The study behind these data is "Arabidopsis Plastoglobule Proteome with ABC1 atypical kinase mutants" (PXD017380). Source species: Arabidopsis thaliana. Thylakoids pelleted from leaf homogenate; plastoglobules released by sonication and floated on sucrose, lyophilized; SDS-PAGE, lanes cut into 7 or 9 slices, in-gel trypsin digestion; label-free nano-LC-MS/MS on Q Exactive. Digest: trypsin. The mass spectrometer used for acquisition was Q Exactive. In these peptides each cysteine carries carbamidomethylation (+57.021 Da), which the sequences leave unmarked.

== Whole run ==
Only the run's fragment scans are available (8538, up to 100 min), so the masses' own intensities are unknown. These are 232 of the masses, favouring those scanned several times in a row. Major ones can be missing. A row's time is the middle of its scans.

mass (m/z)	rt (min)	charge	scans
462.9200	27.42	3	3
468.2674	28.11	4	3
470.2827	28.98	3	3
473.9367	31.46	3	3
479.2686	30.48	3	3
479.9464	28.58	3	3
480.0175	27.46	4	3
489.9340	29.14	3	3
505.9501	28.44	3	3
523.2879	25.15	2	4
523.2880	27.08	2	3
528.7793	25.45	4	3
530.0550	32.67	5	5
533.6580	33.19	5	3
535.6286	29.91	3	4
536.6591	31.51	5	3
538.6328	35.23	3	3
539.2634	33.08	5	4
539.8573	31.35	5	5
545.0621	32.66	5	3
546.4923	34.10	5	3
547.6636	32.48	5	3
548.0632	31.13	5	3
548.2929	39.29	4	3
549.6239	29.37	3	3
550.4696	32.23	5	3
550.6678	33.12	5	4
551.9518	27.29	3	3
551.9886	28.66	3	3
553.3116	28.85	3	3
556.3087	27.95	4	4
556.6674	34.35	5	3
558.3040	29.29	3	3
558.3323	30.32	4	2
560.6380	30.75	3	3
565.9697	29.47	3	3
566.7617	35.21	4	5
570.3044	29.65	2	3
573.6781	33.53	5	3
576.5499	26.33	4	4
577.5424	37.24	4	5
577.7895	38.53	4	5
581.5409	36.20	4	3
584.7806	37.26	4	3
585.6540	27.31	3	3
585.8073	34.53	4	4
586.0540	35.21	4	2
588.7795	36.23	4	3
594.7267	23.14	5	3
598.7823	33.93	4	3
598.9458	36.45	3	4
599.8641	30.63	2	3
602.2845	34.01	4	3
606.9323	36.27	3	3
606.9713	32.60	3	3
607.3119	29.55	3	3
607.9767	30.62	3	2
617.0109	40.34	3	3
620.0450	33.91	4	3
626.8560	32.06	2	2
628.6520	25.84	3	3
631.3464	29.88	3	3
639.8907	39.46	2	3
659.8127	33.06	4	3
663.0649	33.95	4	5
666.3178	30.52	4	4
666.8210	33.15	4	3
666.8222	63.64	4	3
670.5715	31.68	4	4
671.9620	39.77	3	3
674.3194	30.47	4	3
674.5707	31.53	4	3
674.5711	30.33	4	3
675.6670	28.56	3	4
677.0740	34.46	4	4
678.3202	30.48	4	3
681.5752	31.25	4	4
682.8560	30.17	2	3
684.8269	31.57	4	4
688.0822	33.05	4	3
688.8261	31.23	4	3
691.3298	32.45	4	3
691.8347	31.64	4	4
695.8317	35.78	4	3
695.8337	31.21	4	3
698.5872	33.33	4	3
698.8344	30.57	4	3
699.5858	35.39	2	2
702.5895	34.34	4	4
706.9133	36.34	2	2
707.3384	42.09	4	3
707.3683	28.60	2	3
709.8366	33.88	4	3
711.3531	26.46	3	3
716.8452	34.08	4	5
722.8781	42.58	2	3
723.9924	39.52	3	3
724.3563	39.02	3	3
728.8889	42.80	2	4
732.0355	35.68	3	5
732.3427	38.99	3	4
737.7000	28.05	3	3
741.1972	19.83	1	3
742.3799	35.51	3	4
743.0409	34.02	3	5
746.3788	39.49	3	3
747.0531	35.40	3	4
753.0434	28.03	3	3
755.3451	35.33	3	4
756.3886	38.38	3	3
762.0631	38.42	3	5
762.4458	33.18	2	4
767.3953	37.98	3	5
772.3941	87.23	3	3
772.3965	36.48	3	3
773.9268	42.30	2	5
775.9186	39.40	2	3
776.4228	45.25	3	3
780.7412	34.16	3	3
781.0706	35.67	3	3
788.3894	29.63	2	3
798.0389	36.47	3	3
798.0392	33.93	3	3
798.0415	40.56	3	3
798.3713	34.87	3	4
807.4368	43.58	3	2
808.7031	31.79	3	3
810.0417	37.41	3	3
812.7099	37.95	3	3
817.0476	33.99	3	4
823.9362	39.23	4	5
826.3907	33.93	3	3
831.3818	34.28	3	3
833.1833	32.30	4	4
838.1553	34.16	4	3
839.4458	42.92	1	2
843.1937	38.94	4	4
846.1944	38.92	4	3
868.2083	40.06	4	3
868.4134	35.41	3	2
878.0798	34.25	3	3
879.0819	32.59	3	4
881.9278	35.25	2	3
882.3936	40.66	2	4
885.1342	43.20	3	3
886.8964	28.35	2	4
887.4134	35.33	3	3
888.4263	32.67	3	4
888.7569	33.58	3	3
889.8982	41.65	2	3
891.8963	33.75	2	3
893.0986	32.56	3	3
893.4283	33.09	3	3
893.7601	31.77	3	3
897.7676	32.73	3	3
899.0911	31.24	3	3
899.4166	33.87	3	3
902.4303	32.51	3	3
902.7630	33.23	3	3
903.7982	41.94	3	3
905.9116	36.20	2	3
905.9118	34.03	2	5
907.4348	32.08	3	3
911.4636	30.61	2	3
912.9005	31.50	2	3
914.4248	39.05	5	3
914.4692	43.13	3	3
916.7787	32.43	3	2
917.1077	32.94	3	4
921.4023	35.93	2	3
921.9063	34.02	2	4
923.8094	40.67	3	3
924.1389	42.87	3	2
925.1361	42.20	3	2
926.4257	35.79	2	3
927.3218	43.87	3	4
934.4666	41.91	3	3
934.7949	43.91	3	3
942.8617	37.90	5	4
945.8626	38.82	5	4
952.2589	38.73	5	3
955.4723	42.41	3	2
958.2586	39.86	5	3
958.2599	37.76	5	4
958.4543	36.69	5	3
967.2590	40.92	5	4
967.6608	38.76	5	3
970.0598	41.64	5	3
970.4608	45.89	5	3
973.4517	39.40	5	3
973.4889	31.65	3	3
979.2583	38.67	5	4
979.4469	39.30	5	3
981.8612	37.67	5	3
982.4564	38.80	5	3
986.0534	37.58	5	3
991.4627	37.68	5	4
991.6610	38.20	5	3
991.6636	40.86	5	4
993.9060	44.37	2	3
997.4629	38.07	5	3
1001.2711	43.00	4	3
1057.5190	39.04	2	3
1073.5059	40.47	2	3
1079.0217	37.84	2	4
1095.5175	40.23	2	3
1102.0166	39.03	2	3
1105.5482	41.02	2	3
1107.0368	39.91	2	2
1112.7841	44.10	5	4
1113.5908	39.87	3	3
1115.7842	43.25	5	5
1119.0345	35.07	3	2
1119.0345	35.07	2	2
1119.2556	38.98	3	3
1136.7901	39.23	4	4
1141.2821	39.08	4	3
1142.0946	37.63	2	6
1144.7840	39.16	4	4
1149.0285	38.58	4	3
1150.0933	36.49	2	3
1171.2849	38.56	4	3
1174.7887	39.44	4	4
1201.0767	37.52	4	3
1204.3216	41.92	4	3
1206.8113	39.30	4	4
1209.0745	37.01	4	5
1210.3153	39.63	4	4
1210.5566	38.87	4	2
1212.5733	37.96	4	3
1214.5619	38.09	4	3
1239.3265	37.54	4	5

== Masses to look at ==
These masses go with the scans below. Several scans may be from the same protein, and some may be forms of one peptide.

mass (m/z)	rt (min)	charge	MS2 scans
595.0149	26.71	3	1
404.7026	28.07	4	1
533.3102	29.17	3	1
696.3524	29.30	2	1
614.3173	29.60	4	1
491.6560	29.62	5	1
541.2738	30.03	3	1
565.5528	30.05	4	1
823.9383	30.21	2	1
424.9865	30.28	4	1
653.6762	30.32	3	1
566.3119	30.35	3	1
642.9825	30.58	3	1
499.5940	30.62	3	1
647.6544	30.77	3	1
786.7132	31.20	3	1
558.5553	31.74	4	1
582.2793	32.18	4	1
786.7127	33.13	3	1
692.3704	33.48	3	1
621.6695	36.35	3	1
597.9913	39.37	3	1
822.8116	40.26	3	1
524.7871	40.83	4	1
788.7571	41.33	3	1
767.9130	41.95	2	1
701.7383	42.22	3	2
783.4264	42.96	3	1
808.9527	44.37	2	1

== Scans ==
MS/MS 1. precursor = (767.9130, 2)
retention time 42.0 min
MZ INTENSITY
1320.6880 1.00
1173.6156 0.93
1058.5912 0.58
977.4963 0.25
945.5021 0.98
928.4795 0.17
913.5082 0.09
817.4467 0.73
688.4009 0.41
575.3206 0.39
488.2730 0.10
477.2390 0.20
Top candidate: TLFDLQEISAEIR 99%
Fragment matches:
ion	m/z
b4	477.2390
y5	575.3206
y6	688.4009
y7	817.4467
y8-17	928.4795
y8	945.5021
y9	1058.5912
y10	1173.6156
y11	1320.6880

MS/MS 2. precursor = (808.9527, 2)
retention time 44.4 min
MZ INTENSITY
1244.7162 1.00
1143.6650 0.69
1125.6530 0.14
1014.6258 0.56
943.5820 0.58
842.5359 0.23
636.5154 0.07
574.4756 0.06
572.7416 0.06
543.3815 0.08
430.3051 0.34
Top candidate: GIAMTEATDALIGLIK 90%
Fragment matches:
ion	m/z
y4	430.3051
y5	543.3815
y8	842.5359
y9	943.5820
y10	1014.6258
y11-18	1125.6530
y11	1143.6650
y12	1244.7162

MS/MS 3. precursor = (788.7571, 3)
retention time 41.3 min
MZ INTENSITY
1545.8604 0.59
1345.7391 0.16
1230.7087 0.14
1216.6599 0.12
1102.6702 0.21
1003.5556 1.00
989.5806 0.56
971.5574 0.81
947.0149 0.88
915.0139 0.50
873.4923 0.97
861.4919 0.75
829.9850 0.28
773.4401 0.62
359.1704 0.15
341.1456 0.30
Top candidate: DGSVLM(+15.99)SISLDQLKAPELLYR 99%
Fragment matches:
ion	m/z
b4-18	341.1456
y13^2	773.4401
y14^2	829.9850
y7	861.4919
y15^2	873.4923
y16-64^2	915.0139
y16^2	947.0149
y8-18	971.5574
y8	989.5806
y17^2	1003.5556
y9	1102.6702
y10	1230.7087
y11	1345.7391
y13	1545.8604

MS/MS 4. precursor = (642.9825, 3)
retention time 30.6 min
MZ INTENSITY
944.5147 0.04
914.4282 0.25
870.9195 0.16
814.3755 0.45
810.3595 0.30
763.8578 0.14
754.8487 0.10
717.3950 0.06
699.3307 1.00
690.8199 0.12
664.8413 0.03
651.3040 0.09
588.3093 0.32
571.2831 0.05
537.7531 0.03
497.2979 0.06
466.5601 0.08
Top candidate: VSLTEPPEEEIDPCRR 90%
Fragment matches:
ion	m/z
y8^2	537.7531
y4-17	571.2831
y4	588.3093
y11-17^2	690.8199
y11^2	699.3307
y12-18^2	754.8487
y12^2	763.8578
y13^2	814.3755
y14^2	870.9195
y15^2	914.4282

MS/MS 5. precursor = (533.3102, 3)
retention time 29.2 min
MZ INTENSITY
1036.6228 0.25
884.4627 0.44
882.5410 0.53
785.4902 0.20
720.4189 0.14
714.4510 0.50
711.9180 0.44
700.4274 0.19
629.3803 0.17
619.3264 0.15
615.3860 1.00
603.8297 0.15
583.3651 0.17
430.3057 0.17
Top candidate: GTQFKGPPAVGQALVK 99%
Fragment matches:
ion	m/z
y4	430.3057
y6	615.3860
b6	619.3264
y14-17^2	711.9180
y7	714.4510
y14^2	720.4189
y8	785.4902
y9	882.5410
b9	884.4627
y11	1036.6228

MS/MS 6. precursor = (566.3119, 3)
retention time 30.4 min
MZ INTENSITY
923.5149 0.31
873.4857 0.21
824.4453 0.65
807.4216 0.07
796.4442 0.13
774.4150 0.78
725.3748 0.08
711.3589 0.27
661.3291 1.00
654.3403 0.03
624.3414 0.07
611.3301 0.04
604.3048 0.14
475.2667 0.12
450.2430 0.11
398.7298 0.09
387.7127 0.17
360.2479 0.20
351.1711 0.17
Top candidate: VNHVGFGLVLGEDGKR 99%
Fragment matches:
ion	m/z
y7^2	387.7127
b4	450.2430
y4	475.2667
y5	604.3048
y12^2	624.3414
b6	654.3403
y6	661.3291
b7	711.3589
y7	774.4150
b8-17	807.4216
b8	824.4453
y8	873.4857
b9	923.5149

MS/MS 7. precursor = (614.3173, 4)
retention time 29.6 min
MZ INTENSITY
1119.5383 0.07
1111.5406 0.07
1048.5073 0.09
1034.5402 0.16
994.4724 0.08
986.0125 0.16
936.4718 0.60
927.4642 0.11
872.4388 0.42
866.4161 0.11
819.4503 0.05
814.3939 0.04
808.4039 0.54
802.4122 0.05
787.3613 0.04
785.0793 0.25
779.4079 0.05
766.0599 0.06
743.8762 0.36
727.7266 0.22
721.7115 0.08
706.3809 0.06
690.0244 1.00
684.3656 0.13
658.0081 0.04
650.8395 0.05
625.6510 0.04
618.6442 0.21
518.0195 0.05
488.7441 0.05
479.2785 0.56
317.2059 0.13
Top candidate: TGDLPVQKEGEEVDYRNVLHR 99%
Fragment matches:
ion	m/z
y7^2	479.2785
y10^2	650.8395
y17^3	690.0244
y18^3	727.7266
y12^2	743.8762
y19^3	766.0599
y20^3	785.0793
y13^2	808.4039
y14^2	872.4388
y15-18^2	927.4642
y15^2	936.4718
y16^2	986.0125
y17^2	1034.5402

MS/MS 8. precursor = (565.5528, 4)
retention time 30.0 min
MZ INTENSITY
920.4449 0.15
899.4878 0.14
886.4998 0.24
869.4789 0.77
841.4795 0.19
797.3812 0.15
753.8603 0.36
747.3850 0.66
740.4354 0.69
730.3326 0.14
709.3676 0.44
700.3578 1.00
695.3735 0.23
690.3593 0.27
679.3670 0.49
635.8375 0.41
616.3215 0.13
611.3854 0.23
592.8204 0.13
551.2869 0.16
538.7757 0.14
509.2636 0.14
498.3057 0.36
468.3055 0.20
Top candidate: LRVELEEKGESFYNPHIAK 90%
Fragment matches:
ion	m/z
b4	498.3057
y9^2	538.7757
b5	611.3854
b11^2	635.8375
b12-18^2	700.3578
b12^2	709.3676
b6	740.4354
a7	841.4795
b7	869.4789

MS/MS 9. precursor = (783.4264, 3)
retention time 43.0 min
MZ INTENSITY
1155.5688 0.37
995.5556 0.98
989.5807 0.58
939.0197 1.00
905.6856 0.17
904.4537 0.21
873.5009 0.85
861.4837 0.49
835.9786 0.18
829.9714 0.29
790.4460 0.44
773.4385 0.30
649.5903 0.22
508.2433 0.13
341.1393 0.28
Compared with scan 3, the neutral mass is about 15.99 Da lighter. The peaks in common include scan 3's y7, y8, y13^2, y14^2 and y15^2. Shifted by that mass, divided by the ion's charge: scan 3's y16^2 to 939.0197, y17^2 to 995.5556.
Top candidate: DGSVLMSISLDQLKAPELLYR 90%
Fragment matches:
ion	m/z
y13^2	773.4385
y6	790.4460
y14^2	829.9714
y7	861.4837
y15^2	873.5009
y16^2	939.0197
y8	989.5807
y17^2	995.5556

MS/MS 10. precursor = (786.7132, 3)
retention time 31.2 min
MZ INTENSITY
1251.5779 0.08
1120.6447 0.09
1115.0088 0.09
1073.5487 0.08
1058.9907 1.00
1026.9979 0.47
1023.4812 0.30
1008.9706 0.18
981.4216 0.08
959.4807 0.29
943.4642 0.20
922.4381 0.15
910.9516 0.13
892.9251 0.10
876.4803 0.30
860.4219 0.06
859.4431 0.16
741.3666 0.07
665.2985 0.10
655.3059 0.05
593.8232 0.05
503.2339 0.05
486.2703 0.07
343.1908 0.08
Top candidate: IQTMTTSDTKDITGTVDEVM(+15.99)R 90%
Fragment matches:
ion	m/z
b3	343.1908
y4-64	486.2703
y9-18^2	503.2339
y5	665.2985
y8	922.4381
y9-64	959.4807
y9	1023.4812
y19-64^2	1026.9979
y19^2	1058.9907
y11	1251.5779

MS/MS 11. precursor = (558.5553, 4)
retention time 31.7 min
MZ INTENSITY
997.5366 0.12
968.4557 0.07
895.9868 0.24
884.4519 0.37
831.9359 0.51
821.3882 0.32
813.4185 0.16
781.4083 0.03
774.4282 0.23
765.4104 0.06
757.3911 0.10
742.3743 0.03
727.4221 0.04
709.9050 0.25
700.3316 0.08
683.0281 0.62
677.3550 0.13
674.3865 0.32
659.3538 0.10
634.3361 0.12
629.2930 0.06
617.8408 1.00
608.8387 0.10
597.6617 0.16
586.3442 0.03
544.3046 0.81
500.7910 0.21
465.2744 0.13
Top candidate: ALAGQKDEALFSANAAALASRR 99%
Fragment matches:
ion	m/z
y9^2	465.2744
y10^2	500.7910
y11^2	544.3046
y17^3	597.6617
y12-18^2	608.8387
y12^2	617.8408
y19^3	659.3538
y13^2	674.3865
y20^3	683.0281
y14^2	709.9050
y7-17	727.4221
y15-18^2	765.4104
y15^2	774.4282
b8	813.4185
y16^2	831.9359
b9	884.4519
y17^2	895.9868
b10	997.5366

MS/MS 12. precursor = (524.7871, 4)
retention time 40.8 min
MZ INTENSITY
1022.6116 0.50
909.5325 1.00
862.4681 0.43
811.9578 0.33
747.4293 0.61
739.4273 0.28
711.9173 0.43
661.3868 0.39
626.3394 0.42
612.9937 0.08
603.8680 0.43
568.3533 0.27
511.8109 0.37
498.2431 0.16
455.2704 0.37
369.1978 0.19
Top candidate: GIAMTEATDALIGLIKEHGR 99%
Fragment matches:
ion	m/z
y3	369.1978
y8^2	455.2704
y4	498.2431
y9^2	511.8109
y10^2	568.3533
y11^2	603.8680
y5	626.3394
y12^2	661.3868
y13^2	711.9173
y6	739.4273
y14^2	747.4293
y15^2	811.9578
y16^2	862.4681
y8	909.5325
y9	1022.6116

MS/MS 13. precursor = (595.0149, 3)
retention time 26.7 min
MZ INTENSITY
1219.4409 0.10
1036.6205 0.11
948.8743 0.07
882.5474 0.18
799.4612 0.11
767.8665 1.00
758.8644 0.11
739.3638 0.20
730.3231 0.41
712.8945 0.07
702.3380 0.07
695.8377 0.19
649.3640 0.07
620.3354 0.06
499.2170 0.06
Top candidate: GKGTQFKGPPAVGQALVK 60%; alternatively anything else 40%
Fragment matches:
ion	m/z
b15^2	712.8945
y16^2	799.4612
y9	882.5474
y11	1036.6205

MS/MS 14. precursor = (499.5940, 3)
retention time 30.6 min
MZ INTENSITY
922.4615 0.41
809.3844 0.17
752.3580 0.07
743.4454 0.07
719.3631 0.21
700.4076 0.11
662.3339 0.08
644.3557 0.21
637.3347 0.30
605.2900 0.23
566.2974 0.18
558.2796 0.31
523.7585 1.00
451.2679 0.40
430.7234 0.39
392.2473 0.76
Top candidate: RRFDLGDADYLR 99%
Fragment matches:
ion	m/z
b7^2	430.7234
y3	451.2679
b9^2	523.7585
b4-17	558.2796
y4	566.2974
b10^2	605.2900
y5	637.3347
y6	752.3580
y7	809.3844
y8	922.4615

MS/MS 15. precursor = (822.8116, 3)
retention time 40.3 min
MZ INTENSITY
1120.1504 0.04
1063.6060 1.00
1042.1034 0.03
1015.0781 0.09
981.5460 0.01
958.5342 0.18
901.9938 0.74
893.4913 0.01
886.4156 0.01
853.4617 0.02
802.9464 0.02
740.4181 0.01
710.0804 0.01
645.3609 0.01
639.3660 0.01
Top candidate: LNLPILPTTTIGSFPQTVELRR 90%
Fragment matches:
ion	m/z
y11^2	645.3609
y14^2	802.9464
y15^2	853.4617
y16-17^2	893.4913
y16^2	901.9938
y17^2	958.5342
y8-17	981.5460
y18^2	1015.0781
y19^2	1063.6060
y20^2	1120.1504

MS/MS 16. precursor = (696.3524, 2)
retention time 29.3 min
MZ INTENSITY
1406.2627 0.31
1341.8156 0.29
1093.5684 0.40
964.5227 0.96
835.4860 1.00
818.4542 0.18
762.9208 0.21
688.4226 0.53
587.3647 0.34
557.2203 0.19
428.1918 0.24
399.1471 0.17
Top candidate: (+42.01)-AANEEFTGNLKR 90%
Fragment matches:
ion	m/z
b5	557.2203
y5	587.3647
y6	688.4226
y7-17	818.4542
y7	835.4860
y8	964.5227
y9	1093.5684

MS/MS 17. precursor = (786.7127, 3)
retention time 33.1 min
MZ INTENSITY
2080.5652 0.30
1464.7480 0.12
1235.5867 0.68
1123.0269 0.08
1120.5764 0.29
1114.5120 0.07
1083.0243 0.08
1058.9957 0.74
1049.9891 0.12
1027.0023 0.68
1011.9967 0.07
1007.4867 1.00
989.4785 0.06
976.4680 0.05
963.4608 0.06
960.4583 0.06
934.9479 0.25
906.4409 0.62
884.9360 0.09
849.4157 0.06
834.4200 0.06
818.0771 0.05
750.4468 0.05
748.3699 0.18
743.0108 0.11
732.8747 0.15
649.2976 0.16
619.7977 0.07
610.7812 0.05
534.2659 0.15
Top candidate: IQTM(+15.99)TTSDTKDITGTVDEVMR 99%
Fragment matches:
ion	m/z
y4	534.2659
b11-18^2	610.7812
y5	649.2976
y13^2	732.8747
y6	748.3699
y7	849.4157
y8	906.4409
y17^2	934.9479
y9-18	989.4785
y9	1007.4867
b19^2	1027.0023
y19-18^2	1049.9891
y19^2	1058.9957
y20-17^2	1114.5120
y10	1120.5764
y20^2	1123.0269
y11	1235.5867
y13	1464.7480

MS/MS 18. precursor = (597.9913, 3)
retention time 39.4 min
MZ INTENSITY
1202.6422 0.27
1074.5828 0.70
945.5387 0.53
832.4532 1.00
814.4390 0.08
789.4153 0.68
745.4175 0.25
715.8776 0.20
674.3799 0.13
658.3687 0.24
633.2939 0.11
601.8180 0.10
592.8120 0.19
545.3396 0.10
Compared with scan 1, the neutral mass is about 257.14 Da heavier. Shifted by that mass: scan 1's y5 to 832.4532 (y7 here), y6 to 945.5387 (y8 here), y7 to 1074.5828 (y9 here), y8 to 1202.6422 (y10 here).
Top candidate: TLFDLQEISAEIREK 99%
Fragment matches:
ion	m/z
y4	545.3396
y10-18^2	592.8120
y10^2	601.8180
y11^2	658.3687
y5	674.3799
y12^2	715.8776
y6	745.4175
y13^2	789.4153
y7-18	814.4390
y7	832.4532
y8	945.5387
y9	1074.5828
y10	1202.6422

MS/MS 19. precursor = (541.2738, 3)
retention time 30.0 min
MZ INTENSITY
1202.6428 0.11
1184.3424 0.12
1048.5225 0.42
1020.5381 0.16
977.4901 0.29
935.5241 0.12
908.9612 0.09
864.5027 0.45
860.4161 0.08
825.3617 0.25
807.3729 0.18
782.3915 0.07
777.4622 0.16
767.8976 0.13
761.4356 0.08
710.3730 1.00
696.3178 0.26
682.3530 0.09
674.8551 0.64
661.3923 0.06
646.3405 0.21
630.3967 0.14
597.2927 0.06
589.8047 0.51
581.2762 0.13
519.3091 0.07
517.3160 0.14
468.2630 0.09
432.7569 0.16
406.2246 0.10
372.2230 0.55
Top candidate: SDAGITYREWAPGAK 90%
Fragment matches:
ion	m/z
y4	372.2230
b10-18^2	581.2762
y10^2	589.8047
y11^2	646.3405
y12^2	674.8551
y13^2	710.3730
y14^2	767.8976

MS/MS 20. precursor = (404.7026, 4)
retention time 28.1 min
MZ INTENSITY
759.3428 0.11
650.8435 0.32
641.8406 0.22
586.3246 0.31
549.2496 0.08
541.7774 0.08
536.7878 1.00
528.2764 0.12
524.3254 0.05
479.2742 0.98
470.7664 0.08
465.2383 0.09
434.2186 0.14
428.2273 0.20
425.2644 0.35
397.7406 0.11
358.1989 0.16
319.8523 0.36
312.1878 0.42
Top candidate: EGEEVDYRNVLHR 99%
Fragment matches:
ion	m/z
y7^3	319.8523
y8^3	358.1989
y6^2	397.7406
y3	425.2644
int(YRN)	434.2186
y7-17^2	470.7664
y7^2	479.2742
y4	524.3254
y8-17^2	528.2764
y8^2	536.7878
y9^2	586.3246
y10-18^2	641.8406
y10^2	650.8435

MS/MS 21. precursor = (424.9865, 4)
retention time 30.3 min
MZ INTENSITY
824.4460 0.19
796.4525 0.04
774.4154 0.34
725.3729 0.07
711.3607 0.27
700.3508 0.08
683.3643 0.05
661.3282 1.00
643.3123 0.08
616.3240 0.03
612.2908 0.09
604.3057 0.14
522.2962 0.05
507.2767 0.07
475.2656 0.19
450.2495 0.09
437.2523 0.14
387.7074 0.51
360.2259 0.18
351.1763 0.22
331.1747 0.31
Same neutral mass as scan 6, at another charge and at about the same time. The peaks in common include that scan's b4, b7, b8, y4, y5, y6, y7 and y7^2.
Top candidate: VNHVGFGLVLGEDGKR 99%
Fragment matches:
ion	m/z
b3	351.1763
y7^2	387.7074
b4	450.2495
y4	475.2656
b5	507.2767
y10^2	522.2962
y5	604.3057
y6-18	643.3123
y6	661.3282
a7	683.3643
b7	711.3607
y7	774.4154
a8	796.4525
b8	824.4460

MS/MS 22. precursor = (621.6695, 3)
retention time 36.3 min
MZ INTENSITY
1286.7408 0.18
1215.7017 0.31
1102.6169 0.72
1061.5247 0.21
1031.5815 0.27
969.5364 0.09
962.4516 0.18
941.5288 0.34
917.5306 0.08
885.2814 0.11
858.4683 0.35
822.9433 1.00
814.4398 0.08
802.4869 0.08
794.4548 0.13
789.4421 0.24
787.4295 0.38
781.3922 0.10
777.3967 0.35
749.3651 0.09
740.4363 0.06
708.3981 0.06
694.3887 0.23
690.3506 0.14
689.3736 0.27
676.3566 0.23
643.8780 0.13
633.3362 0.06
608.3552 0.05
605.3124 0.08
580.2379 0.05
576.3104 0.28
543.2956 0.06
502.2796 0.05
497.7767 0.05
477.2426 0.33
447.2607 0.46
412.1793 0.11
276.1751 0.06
Top candidate: FAAGTEAIANKLAELSEK 99%
Fragment matches:
ion	m/z
y10-17^2	543.2956
y5	605.3124
y11^2	608.3552
y12^2	643.8780
y6	676.3566
y13^2	708.3981
y15^2	787.4295
y7	789.4421
y16-17^2	814.4398
y16^2	822.9433
y17^2	858.4683
y8	917.5306
y9	1031.5815
y10	1102.6169
y11	1215.7017
y12	1286.7408

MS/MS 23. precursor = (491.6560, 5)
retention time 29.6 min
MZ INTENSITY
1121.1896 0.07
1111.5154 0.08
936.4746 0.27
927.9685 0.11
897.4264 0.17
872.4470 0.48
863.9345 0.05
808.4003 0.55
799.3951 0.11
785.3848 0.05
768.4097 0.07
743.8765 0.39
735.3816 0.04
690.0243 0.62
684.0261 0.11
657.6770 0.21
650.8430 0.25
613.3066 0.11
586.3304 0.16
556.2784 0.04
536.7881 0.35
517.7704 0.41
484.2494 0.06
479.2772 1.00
The same neutral mass as scan 7, in a different charge state and at about the same time. Shared peaks include scan 7's y7^2, y10^2, y12^2, y13^2, y14^2, y15^2 and y17^3.
Top candidate: TGDLPVQKEGEEVDYRNVLHR 99%
Fragment matches:
ion	m/z
y7^2	479.2772
b5	484.2494
y8^2	536.7881
y9^2	586.3304
y10^2	650.8430
y16^3	657.6770
y17^3	690.0243
y12^2	743.8765
y13-18^2	799.3951
y13^2	808.4003
y14-17^2	863.9345
y14^2	872.4470
y15-17^2	927.9685
y15^2	936.4746

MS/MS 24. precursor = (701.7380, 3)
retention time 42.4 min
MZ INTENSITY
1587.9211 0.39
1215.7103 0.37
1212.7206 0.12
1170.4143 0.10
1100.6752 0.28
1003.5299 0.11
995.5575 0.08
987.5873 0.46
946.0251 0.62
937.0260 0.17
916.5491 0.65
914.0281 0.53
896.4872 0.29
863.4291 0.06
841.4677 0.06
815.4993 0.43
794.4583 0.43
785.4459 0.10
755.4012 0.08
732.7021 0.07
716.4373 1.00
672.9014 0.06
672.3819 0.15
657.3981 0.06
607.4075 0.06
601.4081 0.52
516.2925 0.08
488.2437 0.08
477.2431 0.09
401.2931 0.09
Top candidate: LVVGM(+15.99)PFKDLATVDSILLR 99%
Fragment matches:
ion	m/z
y3	401.2931
b5	516.2925
y5	601.4081
y6	716.4373
y14-18^2	785.4459
y14^2	794.4583
y7	815.4993
y16^2	896.4872
y17-64^2	914.0281
y8	916.5491
y17-18^2	937.0260
y17^2	946.0251
y9	987.5873
y18^2	995.5575
b9	1003.5299
y10	1100.6752
y11	1215.7103
y14	1587.9211

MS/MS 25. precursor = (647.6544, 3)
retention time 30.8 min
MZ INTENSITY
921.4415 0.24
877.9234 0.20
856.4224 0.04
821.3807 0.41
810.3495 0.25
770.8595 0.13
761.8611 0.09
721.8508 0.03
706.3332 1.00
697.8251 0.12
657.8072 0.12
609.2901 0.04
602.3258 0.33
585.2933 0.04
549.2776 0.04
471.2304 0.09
Compared with scan 4, this peptide measures about 14.02 Da heavier. Shifted by that mass, divided by the ion's charge: that scan's y4 to 602.3258, y11^2 to 706.3332, y12^2 to 770.8595, y13^2 to 821.3807, y14^2 to 877.9234.
Top candidate: VSLTEPPEEEIDPCR(+14.02)R 75%; alternatively VSLTEPPEEEIDPCRR(+14.02) 5%; alternatively anything else 20%
Fragment matches under the best match:
ion	m/z
y7-18^2	471.2304
y4-17	585.2933
y4	602.3258
y9^2	609.2901
y10^2	657.8072
y11-17^2	697.8251
y11^2	706.3332
y12-18^2	761.8611
y12^2	770.8595
y13^2	821.3807
y14^2	877.9234
y15^2	921.4415

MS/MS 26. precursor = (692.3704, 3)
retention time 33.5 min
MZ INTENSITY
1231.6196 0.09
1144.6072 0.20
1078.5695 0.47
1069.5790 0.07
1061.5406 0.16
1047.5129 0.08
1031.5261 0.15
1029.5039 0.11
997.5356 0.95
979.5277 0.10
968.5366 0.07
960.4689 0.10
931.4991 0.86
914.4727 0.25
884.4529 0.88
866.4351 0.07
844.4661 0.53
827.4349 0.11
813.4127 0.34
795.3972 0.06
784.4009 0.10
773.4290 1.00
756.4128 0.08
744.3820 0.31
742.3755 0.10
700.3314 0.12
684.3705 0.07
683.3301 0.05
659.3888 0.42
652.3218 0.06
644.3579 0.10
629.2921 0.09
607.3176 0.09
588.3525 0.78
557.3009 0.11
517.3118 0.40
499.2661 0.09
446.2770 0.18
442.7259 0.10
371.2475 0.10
Compared with scan 11, this peptide measures about 156.10 Da lighter. Recurring here: scan 11's b8, b9 and b10.
Top candidate: ALAGQKDEALFSANAAALASR 99%
Fragment matches:
ion	m/z
b9^2	442.7259
y4	446.2770
b10^2	499.2661
y5	517.3118
y6	588.3525
b12-18^2	607.3176
y7	659.3888
b7	684.3705
b15^2	744.3820
y8	773.4290
b8-18	795.3972
b8	813.4127
y9-17	827.4349
y9	844.4661
b9-18	866.4351
b9	884.4529
y10-17	914.4727
y10	931.4991
b10-18	979.5277
b10	997.5356
y11-17	1061.5406
y11	1078.5695
b11	1144.6072

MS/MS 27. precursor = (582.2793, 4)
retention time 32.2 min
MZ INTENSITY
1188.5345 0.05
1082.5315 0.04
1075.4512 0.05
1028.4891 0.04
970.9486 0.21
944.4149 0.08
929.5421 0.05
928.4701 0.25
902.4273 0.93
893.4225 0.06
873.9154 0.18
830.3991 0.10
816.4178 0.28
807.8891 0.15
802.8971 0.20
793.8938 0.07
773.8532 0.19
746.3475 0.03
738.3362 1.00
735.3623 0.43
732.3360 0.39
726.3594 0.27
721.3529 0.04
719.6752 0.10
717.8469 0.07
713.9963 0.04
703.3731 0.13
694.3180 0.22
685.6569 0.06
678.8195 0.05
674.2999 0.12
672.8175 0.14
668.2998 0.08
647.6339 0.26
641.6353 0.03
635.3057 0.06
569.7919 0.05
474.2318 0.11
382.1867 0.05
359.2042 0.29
Top candidate: IGTNHGSLSDRIMSYYGDSPR 99%
Fragment matches:
ion	m/z
y3	359.2042
b8-17^2	382.1867
y4	474.2318
b11^2	569.7919
y17^3	647.6339
y11^2	672.8175
b19^3	685.6569
y6	694.3180
b14-18^2	726.3594
b14^2	735.3623
y20^3	738.3362
y13^2	773.8532
b15-18^2	807.8891
y14^2	830.3991
y15^2	873.9154
y16-18^2	893.4225
y16^2	902.4273
y8	944.4149
y17^2	970.9486
y9	1075.4512
y10	1188.5345

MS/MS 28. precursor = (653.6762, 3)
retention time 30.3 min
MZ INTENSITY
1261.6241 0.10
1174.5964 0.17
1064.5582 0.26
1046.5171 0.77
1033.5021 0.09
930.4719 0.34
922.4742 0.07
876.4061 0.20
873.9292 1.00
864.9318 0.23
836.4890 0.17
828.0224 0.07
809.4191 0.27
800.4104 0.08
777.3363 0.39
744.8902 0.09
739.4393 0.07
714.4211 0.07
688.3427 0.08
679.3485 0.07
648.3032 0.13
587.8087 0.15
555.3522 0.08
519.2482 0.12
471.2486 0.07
Top candidate: VIEELNSKGLVEESEGAR 99%
Fragment matches:
ion	m/z
b4	471.2486
y5	519.2482
y11^2	587.8087
y6	648.3032
y13-18^2	679.3485
y13^2	688.3427
y14^2	744.8902
y7	777.3363
y15-18^2	800.4104
y15^2	809.4191
y16-18^2	864.9318
y16^2	873.9292
y8	876.4061
y17^2	930.4719
y10	1046.5171
y11	1174.5964
y12	1261.6241

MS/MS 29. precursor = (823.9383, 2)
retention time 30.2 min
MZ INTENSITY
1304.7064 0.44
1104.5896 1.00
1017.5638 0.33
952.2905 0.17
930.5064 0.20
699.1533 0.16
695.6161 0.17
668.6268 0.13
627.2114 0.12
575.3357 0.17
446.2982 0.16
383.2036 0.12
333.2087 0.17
Top candidate: AAEASLSSQQVELVSK 90%
Fragment matches:
ion	m/z
y3	333.2087
y4	446.2982
y5	575.3357
y9	1017.5638
y10	1104.5896
y12	1304.7064

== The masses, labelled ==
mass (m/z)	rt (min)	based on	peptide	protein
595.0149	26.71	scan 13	GKGTQFKGPPAVGQALVK (uncertain)	EMB1027, if the peptide is right
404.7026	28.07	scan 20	EGEEVDYRNVLHR	ISPG
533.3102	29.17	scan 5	GTQFKGPPAVGQALVK	EMB1027
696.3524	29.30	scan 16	(+42.01)-AANEEFTGNLKR	EMB1027
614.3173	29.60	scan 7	TGDLPVQKEGEEVDYRNVLHR	ISPG
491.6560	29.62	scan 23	TGDLPVQKEGEEVDYRNVLHR	ISPG
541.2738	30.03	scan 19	SDAGITYREWAPGAK	SBE2.2
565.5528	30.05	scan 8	LRVELEEKGESFYNPHIAK	EMB1027
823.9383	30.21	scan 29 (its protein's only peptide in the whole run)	AAEASLSSQQVELVSK	CSK (rests on one peptide)
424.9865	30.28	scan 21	VNHVGFGLVLGEDGKR	EMB1027
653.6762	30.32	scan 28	VIEELNSKGLVEESEGAR	EMB1027
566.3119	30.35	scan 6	VNHVGFGLVLGEDGKR	EMB1027
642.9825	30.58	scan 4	VSLTEPPEEEIDPCRR	ISPG
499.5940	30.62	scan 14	RRFDLGDADYLR	SBE2.2
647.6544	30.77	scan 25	VSLTEPPEEEIDPCR(+14.02)R (uncertain)	ISPG, if the peptide is right
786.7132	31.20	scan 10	IQTMTTSDTKDITGTVDEVM(+15.99)R	ISPG
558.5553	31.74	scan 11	ALAGQKDEALFSANAAALASRR	MS1
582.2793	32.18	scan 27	IGTNHGSLSDRIMSYYGDSPR	ISPG
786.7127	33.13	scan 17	IQTM(+15.99)TTSDTKDITGTVDEVMR	ISPG
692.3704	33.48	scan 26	ALAGQKDEALFSANAAALASR	MS1
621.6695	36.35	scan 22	FAAGTEAIANKLAELSEK	PGK1
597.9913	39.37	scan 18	TLFDLQEISAEIREK	ISPG
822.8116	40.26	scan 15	LNLPILPTTTIGSFPQTVELRR	MS1 (or a close relative)
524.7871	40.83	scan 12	GIAMTEATDALIGLIKEHGR	ISPG
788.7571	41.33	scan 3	DGSVLM(+15.99)SISLDQLKAPELLYR	ISPG
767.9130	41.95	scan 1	TLFDLQEISAEIR	ISPG
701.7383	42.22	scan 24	LVVGM(+15.99)PFKDLATVDSILLR	ISPG
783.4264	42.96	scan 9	DGSVLMSISLDQLKAPELLYR	ISPG
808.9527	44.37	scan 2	GIAMTEATDALIGLIK	ISPG

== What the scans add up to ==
- Scans 1, 2, 3, 4, 7, 9, 10, 12, 17, 18, 20, 23, 24 and 27: 11 peptides of 4-hydroxy-3-methylbut-2-en-1-yl diphosphate synthase (ferredoxin), chloroplastic (ISPG, F4K0E8). These scans cover residues 105-125, 235-255, 343-358, 390-431, 437-455, 650-664 and 713-732 of its 741 residues. Scan 25 may belong here too.
- Scans 5, 6, 8, 16, 21 and 28: 5 peptides of Arginine--tRNA ligase, chloroplastic/mitochondrial (EMB1027, O23247). These scans cover residues 54-65, 116-131, 316-352 and 429-444 of its 642 residues. Scan 13 may belong here too.
- Scans 11, 15 and 26: 3 peptides of 5-methyltetrahydropteroyltriglutamate--homocysteine methyltransferase 1 (MS1, O50008). These scans cover residues 367-388 and 427-448 of its 765 residues. 1 of the peptides could also come from a close relative.
- Scans 14 and 19: 2 peptides of 1,4-alpha-glucan-branching enzyme 2-2, chloroplastic/amyloplastic (SBE2.2, Q9LZS3). These scans cover residues 175-189 and 669-680 of its 805 residues.